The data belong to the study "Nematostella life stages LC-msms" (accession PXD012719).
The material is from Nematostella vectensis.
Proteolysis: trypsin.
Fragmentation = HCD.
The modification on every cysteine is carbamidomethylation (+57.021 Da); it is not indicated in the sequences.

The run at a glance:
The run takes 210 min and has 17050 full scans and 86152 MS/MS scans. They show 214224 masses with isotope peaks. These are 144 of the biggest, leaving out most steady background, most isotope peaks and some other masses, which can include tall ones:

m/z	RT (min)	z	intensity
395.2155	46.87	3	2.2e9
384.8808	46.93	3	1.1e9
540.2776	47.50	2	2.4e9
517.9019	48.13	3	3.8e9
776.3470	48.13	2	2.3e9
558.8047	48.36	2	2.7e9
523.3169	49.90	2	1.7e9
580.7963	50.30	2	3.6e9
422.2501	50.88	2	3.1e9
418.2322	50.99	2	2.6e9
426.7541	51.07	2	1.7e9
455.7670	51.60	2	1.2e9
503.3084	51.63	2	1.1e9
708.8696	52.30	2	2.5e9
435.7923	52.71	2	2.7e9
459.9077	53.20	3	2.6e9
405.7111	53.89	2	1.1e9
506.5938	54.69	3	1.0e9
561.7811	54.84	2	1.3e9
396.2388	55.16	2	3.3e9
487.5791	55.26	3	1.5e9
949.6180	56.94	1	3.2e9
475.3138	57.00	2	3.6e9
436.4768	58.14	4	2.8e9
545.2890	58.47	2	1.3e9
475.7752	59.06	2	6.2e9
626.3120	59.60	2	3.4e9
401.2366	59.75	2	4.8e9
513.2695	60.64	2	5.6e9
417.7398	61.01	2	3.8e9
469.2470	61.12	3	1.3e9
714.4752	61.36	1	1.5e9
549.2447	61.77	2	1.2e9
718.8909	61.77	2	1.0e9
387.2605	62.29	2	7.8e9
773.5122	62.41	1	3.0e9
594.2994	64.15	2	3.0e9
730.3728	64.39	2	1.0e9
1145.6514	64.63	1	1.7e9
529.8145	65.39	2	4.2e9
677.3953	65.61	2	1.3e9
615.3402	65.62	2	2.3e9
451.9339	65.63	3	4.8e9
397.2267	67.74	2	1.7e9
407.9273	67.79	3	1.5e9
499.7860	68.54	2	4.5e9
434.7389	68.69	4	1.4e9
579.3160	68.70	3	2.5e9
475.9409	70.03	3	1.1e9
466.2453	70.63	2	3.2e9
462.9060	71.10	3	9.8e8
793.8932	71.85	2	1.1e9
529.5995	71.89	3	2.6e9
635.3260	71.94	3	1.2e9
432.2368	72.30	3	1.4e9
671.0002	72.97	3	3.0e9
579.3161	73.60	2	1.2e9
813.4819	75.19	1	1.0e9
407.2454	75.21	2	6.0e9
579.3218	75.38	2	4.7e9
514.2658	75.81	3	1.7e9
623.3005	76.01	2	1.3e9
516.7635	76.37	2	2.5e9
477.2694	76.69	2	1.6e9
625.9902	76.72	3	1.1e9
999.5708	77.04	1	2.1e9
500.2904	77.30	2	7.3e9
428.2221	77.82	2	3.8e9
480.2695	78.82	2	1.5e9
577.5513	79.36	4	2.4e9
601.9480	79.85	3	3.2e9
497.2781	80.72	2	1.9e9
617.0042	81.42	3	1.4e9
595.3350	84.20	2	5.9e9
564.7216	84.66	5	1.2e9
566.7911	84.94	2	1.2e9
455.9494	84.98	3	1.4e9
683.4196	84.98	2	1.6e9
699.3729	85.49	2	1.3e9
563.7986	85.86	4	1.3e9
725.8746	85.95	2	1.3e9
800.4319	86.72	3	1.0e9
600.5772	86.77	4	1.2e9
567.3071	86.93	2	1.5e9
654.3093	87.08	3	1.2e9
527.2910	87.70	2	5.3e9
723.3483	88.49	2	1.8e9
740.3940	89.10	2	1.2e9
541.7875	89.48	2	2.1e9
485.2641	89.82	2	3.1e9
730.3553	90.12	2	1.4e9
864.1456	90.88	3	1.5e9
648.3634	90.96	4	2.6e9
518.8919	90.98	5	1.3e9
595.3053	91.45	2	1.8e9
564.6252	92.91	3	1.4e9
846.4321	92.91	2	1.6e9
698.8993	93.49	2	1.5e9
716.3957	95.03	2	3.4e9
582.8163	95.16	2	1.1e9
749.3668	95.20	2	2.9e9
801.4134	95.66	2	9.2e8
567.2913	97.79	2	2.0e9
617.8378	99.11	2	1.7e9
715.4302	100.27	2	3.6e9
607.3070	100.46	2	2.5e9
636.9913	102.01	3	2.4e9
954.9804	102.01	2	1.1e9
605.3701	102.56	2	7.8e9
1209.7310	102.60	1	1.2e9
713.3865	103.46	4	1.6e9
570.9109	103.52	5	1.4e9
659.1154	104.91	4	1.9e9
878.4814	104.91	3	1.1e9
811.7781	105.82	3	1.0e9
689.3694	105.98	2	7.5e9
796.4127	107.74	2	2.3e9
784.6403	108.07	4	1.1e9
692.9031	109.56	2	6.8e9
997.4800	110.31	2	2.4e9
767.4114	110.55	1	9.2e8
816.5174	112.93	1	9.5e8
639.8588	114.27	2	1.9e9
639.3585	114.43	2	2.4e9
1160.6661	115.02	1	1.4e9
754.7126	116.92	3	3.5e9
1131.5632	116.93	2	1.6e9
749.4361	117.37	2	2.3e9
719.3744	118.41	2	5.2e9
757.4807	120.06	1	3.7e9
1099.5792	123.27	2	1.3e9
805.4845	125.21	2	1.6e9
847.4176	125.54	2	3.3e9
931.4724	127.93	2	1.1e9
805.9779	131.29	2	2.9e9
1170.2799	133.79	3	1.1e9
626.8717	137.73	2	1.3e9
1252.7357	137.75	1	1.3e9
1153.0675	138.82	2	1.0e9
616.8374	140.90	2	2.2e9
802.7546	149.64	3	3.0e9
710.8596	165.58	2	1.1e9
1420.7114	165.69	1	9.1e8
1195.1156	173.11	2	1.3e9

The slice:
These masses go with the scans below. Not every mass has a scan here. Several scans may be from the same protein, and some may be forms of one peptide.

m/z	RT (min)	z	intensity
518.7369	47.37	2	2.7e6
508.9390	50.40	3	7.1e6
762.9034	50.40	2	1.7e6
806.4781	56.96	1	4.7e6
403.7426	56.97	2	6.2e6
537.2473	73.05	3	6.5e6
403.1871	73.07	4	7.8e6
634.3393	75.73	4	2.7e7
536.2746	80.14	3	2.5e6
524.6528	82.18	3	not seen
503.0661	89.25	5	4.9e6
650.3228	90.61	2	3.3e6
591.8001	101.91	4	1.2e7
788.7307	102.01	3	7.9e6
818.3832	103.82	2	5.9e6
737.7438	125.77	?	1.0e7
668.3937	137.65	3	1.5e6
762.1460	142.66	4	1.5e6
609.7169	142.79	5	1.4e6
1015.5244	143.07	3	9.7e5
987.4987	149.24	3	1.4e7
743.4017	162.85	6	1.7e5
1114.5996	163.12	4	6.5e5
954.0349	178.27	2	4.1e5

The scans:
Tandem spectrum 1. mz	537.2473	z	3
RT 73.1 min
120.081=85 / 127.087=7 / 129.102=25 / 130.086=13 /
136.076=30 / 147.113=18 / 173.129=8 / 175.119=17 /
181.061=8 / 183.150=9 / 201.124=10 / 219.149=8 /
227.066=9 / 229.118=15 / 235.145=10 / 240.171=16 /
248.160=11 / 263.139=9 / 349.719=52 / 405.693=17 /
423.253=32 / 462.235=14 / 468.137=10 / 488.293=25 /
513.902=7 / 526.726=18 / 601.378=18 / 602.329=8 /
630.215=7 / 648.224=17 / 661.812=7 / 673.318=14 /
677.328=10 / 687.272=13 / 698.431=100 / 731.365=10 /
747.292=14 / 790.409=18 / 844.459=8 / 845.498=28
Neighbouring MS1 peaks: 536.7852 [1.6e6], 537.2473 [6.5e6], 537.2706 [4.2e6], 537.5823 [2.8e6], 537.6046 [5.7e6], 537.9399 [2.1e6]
Fragment matches:
y1 +K	147.11
y2 +T	248.16
y5 +DFY	673.32
y6++ +H	405.69
y7++ +L	462.24
y10++ +HFD	661.81
b6	687.27
b9++ +LHD	526.73
y1-H2O	129.10
y1-NH3	130.09
F immonium	120.08
Y immonium	136.08
Proposed peptide: ASEHFDLHDFYTK, probability 99%

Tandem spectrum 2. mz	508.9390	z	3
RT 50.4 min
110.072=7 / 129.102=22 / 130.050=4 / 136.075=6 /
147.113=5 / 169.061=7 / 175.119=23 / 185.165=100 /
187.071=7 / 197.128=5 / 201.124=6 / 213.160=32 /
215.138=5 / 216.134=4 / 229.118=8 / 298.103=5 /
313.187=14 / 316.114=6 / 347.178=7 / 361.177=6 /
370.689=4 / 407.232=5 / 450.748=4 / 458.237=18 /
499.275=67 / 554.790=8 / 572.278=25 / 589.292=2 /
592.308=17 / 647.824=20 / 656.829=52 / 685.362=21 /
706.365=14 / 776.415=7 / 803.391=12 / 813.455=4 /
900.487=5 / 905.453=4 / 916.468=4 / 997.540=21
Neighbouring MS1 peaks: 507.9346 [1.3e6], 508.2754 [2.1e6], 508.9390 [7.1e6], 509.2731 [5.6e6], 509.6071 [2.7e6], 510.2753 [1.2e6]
Fragment matches:
y1 +R	175.12
y4 +PAD	458.24
y5 +N	572.28
y6 +I	685.36
y7 +K	813.46
y7++	407.23
y8 +S	900.49
y8++	450.75
y9 +P	997.54
y9++	499.28
y11++ +GE	592.31
y12++ +E	656.83
y13++ +V	706.37
b2 +IV	213.16
y10-H2O++	554.79
y12-H2O++	647.82
a2	185.17
int(EG-H2O)	169.06
int(EG)	187.07
int(VE-CO)	201.12
int(SK)	216.13
int(VE)	229.12
int(EGE-H2O)	298.10
int(PSK)	313.19
int(EGE)	316.11
Proposed peptide: IVEGEPSKINPADR, probability 99%

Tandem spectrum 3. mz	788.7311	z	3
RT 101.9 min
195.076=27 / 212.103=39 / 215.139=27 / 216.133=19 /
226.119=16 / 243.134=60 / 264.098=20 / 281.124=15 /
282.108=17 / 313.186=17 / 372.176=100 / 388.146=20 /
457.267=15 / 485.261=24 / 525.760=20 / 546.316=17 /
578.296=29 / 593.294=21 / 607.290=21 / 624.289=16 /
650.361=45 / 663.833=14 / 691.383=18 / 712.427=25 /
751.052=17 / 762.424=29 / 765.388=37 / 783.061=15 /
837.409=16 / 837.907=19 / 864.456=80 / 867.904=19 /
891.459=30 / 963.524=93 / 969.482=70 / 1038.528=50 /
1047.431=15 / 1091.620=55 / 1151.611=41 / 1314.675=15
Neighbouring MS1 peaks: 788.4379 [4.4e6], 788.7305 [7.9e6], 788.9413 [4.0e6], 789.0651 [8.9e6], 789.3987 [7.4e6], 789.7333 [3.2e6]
Fragment matches:
y5	578.30
y6 +I	691.38
y7 +A	762.42
y8 +E	891.46
y9 +F	1038.53
y10 +L	1151.61
y11 +Y	1314.68
y16++	969.48
b2 +NP	212.10
b9++	525.76
b10++ +Y	607.29
b11++ +L	663.83
b14++ +FEA	837.41
b2-NH3	195.08
b3-H2O	281.12
b3-NH3	282.11
precursor-NH3+++	783.06
int(PSK)	313.19
int(PQFNH)	624.29
b14++ iso1	837.91
Proposed peptide: NPSKPQFNHYLFEAISCAIK, probability 90%

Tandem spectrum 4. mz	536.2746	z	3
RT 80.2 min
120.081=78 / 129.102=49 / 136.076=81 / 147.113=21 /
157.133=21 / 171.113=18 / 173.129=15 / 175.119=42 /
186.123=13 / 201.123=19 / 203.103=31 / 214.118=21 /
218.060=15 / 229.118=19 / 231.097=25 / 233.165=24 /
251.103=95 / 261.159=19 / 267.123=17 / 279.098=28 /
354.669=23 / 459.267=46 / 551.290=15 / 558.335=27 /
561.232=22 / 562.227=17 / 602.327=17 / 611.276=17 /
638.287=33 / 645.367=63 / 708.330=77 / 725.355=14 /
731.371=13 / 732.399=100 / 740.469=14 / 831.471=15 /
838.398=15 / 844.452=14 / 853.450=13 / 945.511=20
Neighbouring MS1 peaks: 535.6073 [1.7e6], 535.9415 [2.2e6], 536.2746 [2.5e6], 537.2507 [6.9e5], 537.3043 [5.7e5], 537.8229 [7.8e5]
Fragment matches:
y1 +R	175.12
y4 +NGL	459.27
y5 +V	558.34
y6 +S	645.37
y7 +S	732.40
y8 +V	831.47
y9 +N	945.51
b2 +TE	231.10
b5 +GCI	561.23
a2	203.10
Proposed peptide: TEGCIVNVSSVNGLR as its M+2 isotope, probability 99%

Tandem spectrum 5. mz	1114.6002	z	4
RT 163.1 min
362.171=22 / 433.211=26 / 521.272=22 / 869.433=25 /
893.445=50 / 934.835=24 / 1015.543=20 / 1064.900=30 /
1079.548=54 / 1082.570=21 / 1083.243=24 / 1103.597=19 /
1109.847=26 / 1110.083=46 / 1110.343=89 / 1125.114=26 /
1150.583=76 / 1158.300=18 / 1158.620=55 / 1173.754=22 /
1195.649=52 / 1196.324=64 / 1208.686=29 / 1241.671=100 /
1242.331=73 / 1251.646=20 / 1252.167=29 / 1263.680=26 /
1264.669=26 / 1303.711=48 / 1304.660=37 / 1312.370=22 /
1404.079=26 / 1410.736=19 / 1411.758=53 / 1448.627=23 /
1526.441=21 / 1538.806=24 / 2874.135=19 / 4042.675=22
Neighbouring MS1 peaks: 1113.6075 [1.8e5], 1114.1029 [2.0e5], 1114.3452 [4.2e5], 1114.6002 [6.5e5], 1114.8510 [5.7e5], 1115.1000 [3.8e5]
Fragment matches:
y4	521.27
y7 +SER	893.45
y9 +SV	1079.55
y10 +A	1150.58
y11 +L	1263.68
y12 +F	1410.74
y13 +Q	1538.81
y20++	1125.11
y29+++	1082.57
y32+++ +LLL	1195.65
b3 +FVD	362.17
b4 +A	433.21
b7 +IWH	869.43
b10 +LLL	1208.69
b25+++	934.84
precursor-NH3++++	1109.85
Proposed peptide: FVDAIWHLLLSTSNNIKHDLLVSNAIQFLASVSERPNYK as its M+2 isotope, probability 80%; alternatively other, probability 20%

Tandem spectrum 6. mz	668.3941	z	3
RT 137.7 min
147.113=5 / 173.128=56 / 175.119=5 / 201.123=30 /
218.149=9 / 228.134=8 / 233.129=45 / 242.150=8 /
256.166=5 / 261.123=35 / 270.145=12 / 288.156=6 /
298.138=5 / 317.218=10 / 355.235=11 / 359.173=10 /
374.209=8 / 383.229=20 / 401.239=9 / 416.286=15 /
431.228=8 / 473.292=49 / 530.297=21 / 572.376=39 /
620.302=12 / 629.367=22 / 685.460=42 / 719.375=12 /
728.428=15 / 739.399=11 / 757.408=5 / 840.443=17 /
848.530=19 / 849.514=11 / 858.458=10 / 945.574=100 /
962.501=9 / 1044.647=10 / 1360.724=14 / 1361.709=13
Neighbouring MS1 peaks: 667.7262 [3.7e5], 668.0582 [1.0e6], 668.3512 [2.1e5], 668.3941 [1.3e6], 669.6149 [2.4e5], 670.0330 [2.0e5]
Fragment matches:
y1 +K	147.11
y2 +A	218.15
y3 +V	317.22
y4 +V	416.29
y6 +GV	572.38
y7 +I	685.46
y8 +Y	848.53
y9 +P	945.57
y9++	473.29
y10 +V	1044.65
b2 +SL	201.12
b3 +S	288.16
b4 +L	401.24
b7 +LQD	757.41
b8 +T	858.46
b3-H2O	270.15
b4-H2O	383.23
b7-H2O	739.40
b8-H2O	840.44
a2	173.13
int(PY-CO)	233.13
int(LQ)	242.15
int(GVV)	256.17
int(PY)	261.12
int(LLQ)	355.24
int(PYI)	374.21
int(PYIG)	431.23
int(PYIGV)	530.30
int(PYIGVV)	629.37
Proposed peptide: SLSLLQDTVVPYIGVVVAK as its M+2 isotope, probability 99%

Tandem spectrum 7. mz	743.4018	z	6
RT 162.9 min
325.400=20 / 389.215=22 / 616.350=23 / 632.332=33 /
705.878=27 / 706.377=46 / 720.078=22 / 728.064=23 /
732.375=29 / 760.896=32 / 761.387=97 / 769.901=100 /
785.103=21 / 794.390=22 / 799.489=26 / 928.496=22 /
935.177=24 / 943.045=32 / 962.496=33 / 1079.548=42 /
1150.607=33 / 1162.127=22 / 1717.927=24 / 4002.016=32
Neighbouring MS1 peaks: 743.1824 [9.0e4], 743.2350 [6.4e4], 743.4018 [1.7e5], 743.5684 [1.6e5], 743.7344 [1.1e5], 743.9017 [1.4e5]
Fragment matches:
y9	1079.55
y10 +A	1150.61
y11++ +L	632.33
y12++ +F	705.88
y13++ +Q	769.90
y17++	962.50
b6	732.38
y13-H2O++	760.90
y13-NH3++	761.39
int(IQF)	389.22
y12++ iso1	706.38
Proposed peptide: FVDAIWHLLLSTSNNIKHDLLVSNAIQFLASVSERPNYK as its M+2 isotope, probability 55%; alternatively other, probability 45%

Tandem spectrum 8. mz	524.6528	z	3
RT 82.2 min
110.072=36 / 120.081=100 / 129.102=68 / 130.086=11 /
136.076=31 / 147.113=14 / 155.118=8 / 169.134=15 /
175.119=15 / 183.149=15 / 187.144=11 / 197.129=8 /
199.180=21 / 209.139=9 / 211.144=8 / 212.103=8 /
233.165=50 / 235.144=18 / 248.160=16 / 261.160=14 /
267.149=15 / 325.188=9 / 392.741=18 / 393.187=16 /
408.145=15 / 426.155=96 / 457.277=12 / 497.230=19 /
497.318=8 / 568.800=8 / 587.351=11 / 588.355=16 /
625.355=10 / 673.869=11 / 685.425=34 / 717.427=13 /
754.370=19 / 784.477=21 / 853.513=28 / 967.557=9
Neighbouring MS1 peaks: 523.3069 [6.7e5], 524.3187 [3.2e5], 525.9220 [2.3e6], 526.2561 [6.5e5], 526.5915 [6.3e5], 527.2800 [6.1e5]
Fragment matches:
y1 +K	147.11
y2 +T	248.16
y7	685.43
y9 +PA	853.51
y10 +N	967.56
b2 +LF	261.16
b6	717.43
y1-H2O	129.10
y1-NH3	130.09
b4-H2O	457.28
a2	233.17
int(GGP)	212.10
int(GGPL)	325.19
F immonium	120.08
Proposed peptide: LFTLKNPAGGPLITK as its M+2 isotope, probability 90%

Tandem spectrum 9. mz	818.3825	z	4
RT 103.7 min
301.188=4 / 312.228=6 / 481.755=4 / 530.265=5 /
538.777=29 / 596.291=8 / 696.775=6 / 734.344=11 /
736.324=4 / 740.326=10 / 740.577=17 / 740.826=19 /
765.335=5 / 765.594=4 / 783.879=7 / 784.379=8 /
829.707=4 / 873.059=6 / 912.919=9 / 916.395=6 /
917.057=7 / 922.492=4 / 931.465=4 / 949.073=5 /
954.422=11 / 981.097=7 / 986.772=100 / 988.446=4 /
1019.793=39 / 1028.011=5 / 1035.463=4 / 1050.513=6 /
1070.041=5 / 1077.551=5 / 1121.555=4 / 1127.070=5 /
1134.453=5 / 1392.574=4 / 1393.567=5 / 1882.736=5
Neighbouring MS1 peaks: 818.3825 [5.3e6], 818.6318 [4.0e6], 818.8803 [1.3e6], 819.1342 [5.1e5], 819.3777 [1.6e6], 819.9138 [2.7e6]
Fragment matches:
y7++	481.76
y8++ +N	538.78
y9++ +D	596.29
y11++ +FE	734.34
y12++ +V	783.88
y14++ +EE	912.92
y19+++	829.71
y21+++ +ME	916.40
y22+++ +N	954.42
y23+++ +P	986.77
y23++++	740.33
y24+++ +V	1019.79
b3 +VIV	312.23
y8-NH3++	530.27
y23++++ iso1	740.58
y23++++ iso2	740.83
y12++ iso1	784.38
Proposed peptide: VIVPNMEFRDEDEEVFEDNPEEYIRR as its M+1 isotope, probability 85%; alternatively VIVPN[+0.9840]MEFRDEDEEVFEDNPEEYIRR, probability 5%
Deamidation and a 13C precursor both add about 1 Da.

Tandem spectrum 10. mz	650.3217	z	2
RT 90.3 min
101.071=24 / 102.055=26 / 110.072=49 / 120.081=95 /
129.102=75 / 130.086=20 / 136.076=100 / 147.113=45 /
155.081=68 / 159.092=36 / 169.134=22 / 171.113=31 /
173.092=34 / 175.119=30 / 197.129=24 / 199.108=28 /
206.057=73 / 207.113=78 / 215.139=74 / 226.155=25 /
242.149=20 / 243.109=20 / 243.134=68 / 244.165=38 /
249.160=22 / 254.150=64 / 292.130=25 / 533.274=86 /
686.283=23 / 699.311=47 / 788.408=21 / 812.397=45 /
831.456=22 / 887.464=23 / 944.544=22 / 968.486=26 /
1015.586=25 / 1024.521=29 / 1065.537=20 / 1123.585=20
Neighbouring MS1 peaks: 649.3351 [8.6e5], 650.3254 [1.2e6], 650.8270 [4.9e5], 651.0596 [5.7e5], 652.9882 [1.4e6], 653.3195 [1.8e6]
Fragment matches:
y1 +K	147.11
y6	699.31
y7 +L	812.40
y9 +GV	968.49
y10 +P	1065.54
y10++	533.27
y1-H2O	129.10
y1-NH3	130.09
a2	207.11
int(PGV)	254.15
F immonium	120.08
Y immonium	136.08
Proposed peptide: SFPGVLGYNMSK, probability 90%

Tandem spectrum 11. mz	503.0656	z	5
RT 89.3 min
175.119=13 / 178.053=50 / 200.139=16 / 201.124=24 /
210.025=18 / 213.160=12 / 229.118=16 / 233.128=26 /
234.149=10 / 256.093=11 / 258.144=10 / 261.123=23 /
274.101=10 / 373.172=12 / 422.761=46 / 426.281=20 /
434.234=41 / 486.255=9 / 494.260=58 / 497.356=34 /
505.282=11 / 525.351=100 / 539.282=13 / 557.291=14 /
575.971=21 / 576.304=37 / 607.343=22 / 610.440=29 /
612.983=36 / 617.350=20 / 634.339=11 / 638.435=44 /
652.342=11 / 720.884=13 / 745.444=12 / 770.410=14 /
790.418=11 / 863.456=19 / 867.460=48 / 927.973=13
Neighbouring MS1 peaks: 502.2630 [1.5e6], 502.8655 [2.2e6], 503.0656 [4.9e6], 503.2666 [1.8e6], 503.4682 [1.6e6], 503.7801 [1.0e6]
Fragment matches:
y5	617.35
y6 +K	745.44
y7++ +V	422.76
y12++	720.88
y15++ +GDL	863.46
y15+++	575.97
y16++ +E	927.97
b3 +GSE	274.10
b4 +V	373.17
b5 +L	486.26
b6 +A	557.29
y2-H2O	258.14
b3-H2O	256.09
b6-H2O	539.28
y15+++ iso1	576.30
Proposed peptide: GSEVLAVEGDLSHEKDVKDLLEK as its M+1 isotope, probability 90%

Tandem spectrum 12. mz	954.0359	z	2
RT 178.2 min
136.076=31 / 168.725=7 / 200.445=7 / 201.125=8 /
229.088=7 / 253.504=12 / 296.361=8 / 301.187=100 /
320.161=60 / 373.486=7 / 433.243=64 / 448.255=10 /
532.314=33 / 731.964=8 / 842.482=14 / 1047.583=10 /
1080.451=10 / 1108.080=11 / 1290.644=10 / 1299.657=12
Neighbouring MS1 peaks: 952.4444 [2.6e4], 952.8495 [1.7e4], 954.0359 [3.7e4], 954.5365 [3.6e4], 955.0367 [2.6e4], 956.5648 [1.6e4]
Fragment matches:
y3 +PGK	301.19
y4 +F	448.26
y10	1047.58
b2 +[+43.0058]-LY	320.16
b3 +L	433.24
b4 +V	532.31
b7-H2O	842.48
int(SL)	201.13
Y immonium	136.08
Proposed peptide: [+43.0058]-LYLVQSLVTLSQAFPGK, probability 40%; alternatively other, probability 60%

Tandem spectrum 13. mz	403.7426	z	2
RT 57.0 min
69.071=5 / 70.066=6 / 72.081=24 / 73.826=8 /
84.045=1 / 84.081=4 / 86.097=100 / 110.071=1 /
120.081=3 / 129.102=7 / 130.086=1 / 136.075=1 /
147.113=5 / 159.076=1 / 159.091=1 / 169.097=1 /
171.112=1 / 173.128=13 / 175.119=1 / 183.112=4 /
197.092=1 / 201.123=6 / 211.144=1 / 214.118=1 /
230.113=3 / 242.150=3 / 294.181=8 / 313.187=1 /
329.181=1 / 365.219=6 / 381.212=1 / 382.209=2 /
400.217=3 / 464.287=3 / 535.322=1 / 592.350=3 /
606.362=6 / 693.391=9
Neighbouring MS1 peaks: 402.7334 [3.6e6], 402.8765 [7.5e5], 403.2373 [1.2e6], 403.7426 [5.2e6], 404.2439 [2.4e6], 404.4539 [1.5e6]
Fragment matches:
y1 +K	147.11
y2 +F	294.18
y3 +A	365.22
y4 +V	464.29
y5 +A	535.32
y6 +A	606.36
y7 +S	693.39
b2 +IS	201.12
y1-H2O	129.10
y1-NH3	130.09
b2-H2O	183.11
a2	173.13
int(SA)	159.08
int(AV)	171.11
int(SAA)	230.11
int(AAV)	242.15
int(AAVA)	313.19
int(SAAV)	329.18
V immonium	72.08
K-NH3 immonium	84.08
L/I immonium	86.10
F immonium	120.08
Proposed peptide: ISAAVAFK, probability 99%

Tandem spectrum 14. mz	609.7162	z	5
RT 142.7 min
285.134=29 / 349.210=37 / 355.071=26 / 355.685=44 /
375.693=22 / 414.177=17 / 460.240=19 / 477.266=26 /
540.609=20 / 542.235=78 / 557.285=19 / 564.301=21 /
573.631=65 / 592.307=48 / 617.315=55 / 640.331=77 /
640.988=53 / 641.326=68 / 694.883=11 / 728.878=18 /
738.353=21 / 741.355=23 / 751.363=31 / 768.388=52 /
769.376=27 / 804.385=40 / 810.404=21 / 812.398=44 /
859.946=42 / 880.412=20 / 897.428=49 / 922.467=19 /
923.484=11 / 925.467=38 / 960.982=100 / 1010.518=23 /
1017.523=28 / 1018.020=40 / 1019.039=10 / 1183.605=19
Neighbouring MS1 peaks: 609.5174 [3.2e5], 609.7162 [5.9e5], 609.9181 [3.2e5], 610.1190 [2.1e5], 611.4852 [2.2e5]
Fragment matches:
y3 +TTK	349.21
y4 +Q	477.27
y5 +Y	640.33
y6 +Q	768.39
y7 +E	897.43
y8 +L	1010.52
b2 +FH	285.13
b3 +E	414.18
b4 +Q	542.24
b6 +PV	738.35
b8 +IA	922.47
b12++	728.88
b13++ +Y	810.40
b13+++	540.61
b14++ +V	859.95
b14+++	573.63
b15++ +M	925.47
b15+++	617.32
b16++ +A	960.98
b16+++	640.99
b17++ +L	1017.52
y4-NH3	460.24
y6-NH3	751.36
y6-H2O++	375.69
y7-NH3	880.41
b16+++ iso1	641.33
b17++ iso1	1018.02
Proposed peptide: FHEQPVIAIFHHYVMALLEQYQTTK as its M+1 isotope, probability 99%

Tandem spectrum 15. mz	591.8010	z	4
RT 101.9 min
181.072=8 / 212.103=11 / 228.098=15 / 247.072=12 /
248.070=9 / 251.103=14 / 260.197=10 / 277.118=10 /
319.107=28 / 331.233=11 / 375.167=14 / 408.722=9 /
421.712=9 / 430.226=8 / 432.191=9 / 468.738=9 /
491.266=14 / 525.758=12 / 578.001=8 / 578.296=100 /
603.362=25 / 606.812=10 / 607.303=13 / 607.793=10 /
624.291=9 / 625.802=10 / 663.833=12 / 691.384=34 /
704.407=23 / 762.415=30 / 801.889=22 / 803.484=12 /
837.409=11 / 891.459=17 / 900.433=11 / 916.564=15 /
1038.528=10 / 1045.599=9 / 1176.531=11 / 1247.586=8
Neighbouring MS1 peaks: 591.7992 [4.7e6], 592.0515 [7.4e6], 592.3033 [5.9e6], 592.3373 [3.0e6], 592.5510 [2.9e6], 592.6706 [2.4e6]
Same neutral mass as scan 3, at another charge and at about the same time. Recurring here: that scan's b9++, b11++, b14++, y5, y6, y7, y8 and y9.
Fragment matches:
y2 +IK	260.20
y3 +A	331.23
y4 +C	491.27
y5 +S	578.30
y6 +I	691.38
y7 +A	762.42
y8 +E	891.46
y9 +F	1038.53
b2 +NP	212.10
b9++	525.76
b11++ +YL	663.83
b13++ +FE	801.89
b14++ +A	837.41
int(SC)	248.07
int(FE)	277.12
int(SCA)	319.11
int(AISC)	432.19
int(PQFNH)	624.29
Proposed peptide: NPSKPQFNHYLFEAISCAIK, probability 99%

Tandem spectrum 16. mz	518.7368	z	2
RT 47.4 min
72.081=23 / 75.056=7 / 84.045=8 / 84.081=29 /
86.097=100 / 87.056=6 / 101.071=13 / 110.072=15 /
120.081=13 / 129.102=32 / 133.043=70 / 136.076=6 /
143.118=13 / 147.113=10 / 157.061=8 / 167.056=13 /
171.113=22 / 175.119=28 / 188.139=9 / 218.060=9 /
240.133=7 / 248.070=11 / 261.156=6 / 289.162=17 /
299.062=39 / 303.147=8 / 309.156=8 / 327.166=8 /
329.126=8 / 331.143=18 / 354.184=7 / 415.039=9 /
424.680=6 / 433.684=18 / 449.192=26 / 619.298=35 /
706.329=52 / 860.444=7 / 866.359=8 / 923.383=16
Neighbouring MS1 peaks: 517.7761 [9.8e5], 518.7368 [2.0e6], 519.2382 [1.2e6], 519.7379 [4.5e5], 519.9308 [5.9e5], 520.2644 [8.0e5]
Fragment matches:
y1 +R	175.12
y3 +GG	289.16
y4 +C	449.19
y6 +VA	619.30
y7 +S	706.33
y8 +C	866.36
y8++	433.68
y9 +G	923.38
b2 +LG	171.11
b3 +C	331.14
y8-H2O++	424.68
a2	143.12
a3	303.15
int(GC)	218.06
int(CS)	248.07
V immonium	72.08
L/I immonium	86.10
C(cam) immonium	133.04
Proposed peptide: LGCSVACGGR, probability 99%

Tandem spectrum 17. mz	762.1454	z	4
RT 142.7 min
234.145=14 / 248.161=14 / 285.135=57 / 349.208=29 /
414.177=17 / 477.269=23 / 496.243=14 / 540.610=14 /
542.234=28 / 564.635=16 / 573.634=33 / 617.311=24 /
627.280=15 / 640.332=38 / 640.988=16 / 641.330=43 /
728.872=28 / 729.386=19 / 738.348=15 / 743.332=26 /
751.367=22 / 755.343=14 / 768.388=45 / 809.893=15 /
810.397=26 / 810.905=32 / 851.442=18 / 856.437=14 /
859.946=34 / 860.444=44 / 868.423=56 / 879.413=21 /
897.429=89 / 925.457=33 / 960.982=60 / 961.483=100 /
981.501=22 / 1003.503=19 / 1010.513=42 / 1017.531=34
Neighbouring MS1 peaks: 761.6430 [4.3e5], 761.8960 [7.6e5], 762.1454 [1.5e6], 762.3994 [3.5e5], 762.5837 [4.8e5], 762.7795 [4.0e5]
Fragment matches:
y2 +TK	248.16
y3 +T	349.21
y4 +Q	477.27
y5 +Y	640.33
y6 +Q	768.39
y7 +E	897.43
y8 +L	1010.51
b2 +FH	285.14
b3 +E	414.18
b4 +Q	542.23
b6 +PV	738.35
b7 +I	851.44
b12++	728.87
b13++ +Y	810.40
b13+++	540.61
b14++ +V	859.95
b14+++	573.63
b15++ +M	925.46
b15+++	617.31
b16++ +A	960.98
b16+++	640.99
b17++ +L	1017.53
b21+++	856.44
y6-NH3	751.37
y7-H2O	879.41
y5 iso1	641.33
b13++ iso1	810.91
b14++ iso1	860.44
b16++ iso1	961.48
Proposed peptide: FHEQPVIAIFHHYVMALLEQYQTTK as its M+2 isotope, probability 99%

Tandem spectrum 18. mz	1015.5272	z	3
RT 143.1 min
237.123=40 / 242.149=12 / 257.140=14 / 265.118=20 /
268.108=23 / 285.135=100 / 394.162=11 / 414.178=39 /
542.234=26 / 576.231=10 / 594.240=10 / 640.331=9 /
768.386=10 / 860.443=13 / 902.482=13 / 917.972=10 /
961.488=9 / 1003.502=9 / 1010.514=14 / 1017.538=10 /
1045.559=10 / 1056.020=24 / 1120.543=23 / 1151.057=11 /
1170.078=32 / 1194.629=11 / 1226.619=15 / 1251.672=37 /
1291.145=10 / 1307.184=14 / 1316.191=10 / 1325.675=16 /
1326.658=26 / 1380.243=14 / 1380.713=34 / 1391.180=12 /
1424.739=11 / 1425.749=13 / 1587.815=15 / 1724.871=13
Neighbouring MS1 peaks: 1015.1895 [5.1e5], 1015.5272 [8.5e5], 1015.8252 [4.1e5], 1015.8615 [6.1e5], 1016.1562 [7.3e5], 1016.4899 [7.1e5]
Fragment matches:
y5	640.33
y6 +Q	768.39
y8 +LE	1010.51
y10 +AL	1194.63
y11 +M	1325.68
y12 +V	1424.74
y13 +Y	1587.82
y14 +H	1724.87
y21++	1251.67
b2 +FH	285.14
b3 +E	414.18
b4 +Q	542.23
b17++	1017.54
y22-NH3++	1307.18
a2	257.14
y12 iso1	1425.75
Proposed peptide: FHEQPVIAIFHHYVMALLEQYQTTK as its M+1 isotope, probability 80%; alternatively FHEQ[+0.9840]PVIAIFHHYVMALLEQYQTTK, probability 5%
Deamidation and a 13C precursor both add about 1 Da.

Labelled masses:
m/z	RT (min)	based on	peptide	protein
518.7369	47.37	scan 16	LGCSVACGGR	Ketoreductase domain-containing protein (A7RWS5)
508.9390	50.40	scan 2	IVEGEPSKINPADR	Exportin-2 (A7S4K7)
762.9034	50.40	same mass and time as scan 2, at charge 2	IVEGEPSKINPADR	Exportin-2 (A7S4K7)
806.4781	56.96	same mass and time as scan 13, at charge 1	ISAAVAFK	Exportin-2 (A7S4K7)
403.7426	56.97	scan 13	ISAAVAFK	Exportin-2 (A7S4K7)
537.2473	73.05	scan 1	ASEHFDLHDFYTK	Exportin-2 (A7S4K7)
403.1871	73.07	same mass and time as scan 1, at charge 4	ASEHFDLHDFYTK	Exportin-2 (A7S4K7)
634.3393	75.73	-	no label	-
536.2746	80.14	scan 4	TEGCIVNVSSVNGLR as its M+2 isotope	Ketoreductase domain-containing protein (A7RWS5)
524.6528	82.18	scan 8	LFTLKNPAGGPLITK as its M+2 isotope	Exportin-2 (A7S4K7)
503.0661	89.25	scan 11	GSEVLAVEGDLSHEKDVKDLLEK as its M+1 isotope	Ketoreductase domain-containing protein (A7RWS5)
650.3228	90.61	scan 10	SFPGVLGYNMSK	Ketoreductase domain-containing protein (A7RWS5)
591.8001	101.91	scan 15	NPSKPQFNHYLFEAISCAIK	Exportin-2 (A7S4K7)
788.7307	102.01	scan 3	NPSKPQFNHYLFEAISCAIK	Exportin-2 (A7S4K7)
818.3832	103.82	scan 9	VIVPNMEFRDEDEEVFEDNPEEYIRR as its M+1 isotope	Exportin-2 (A7S4K7)
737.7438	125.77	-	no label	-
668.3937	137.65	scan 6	SLSLLQDTVVPYIGVVVAK as its M+2 isotope	Exportin-2 (A7S4K7)
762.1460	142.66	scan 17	FHEQPVIAIFHHYVMALLEQYQTTK as its M+2 isotope	Exportin-2 (A7S4K7)
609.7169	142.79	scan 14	FHEQPVIAIFHHYVMALLEQYQTTK as its M+1 isotope	Exportin-2 (A7S4K7)
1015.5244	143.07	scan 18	FHEQPVIAIFHHYVMALLEQYQTTK as its M+1 isotope (uncertain)	Exportin-2 (A7S4K7)
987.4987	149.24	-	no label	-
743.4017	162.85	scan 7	FVDAIWHLLLSTSNNIKHDLLVSNAIQFLASVSERPNYK as its M+2 isotope (uncertain)	Exportin-2 (A7S4K7), if the peptide is right
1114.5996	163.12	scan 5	FVDAIWHLLLSTSNNIKHDLLVSNAIQFLASVSERPNYK as its M+2 isotope (uncertain)	Exportin-2 (A7S4K7), if the peptide is right
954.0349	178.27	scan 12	[+43.0058]-LYLVQSLVTLSQAFPGK (only a guess)	Exportin-2 (A7S4K7), if the peptide is right

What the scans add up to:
- Scans 1, 2, 3, 6, 8, 9, 13, 14, 15, 17 and 18: 8 peptides of Exportin-2 (NEMVEDRAFT_v1g185581, A7S4K7). These scans cover residues 18-25, 34-47, 305-330, 354-378, 409-421, 487-501, 537-555 and 566-585 of its 926 residues. Scans 5, 7 and 12 may belong here too.
- Scans 4, 10, 11 and 16: 4 peptides of Ketoreductase domain-containing protein (NEMVEDRAFT_v1g96329, A7RWS5). These scans cover residues 22-31, 49-71 and 127-153 of its 252 residues.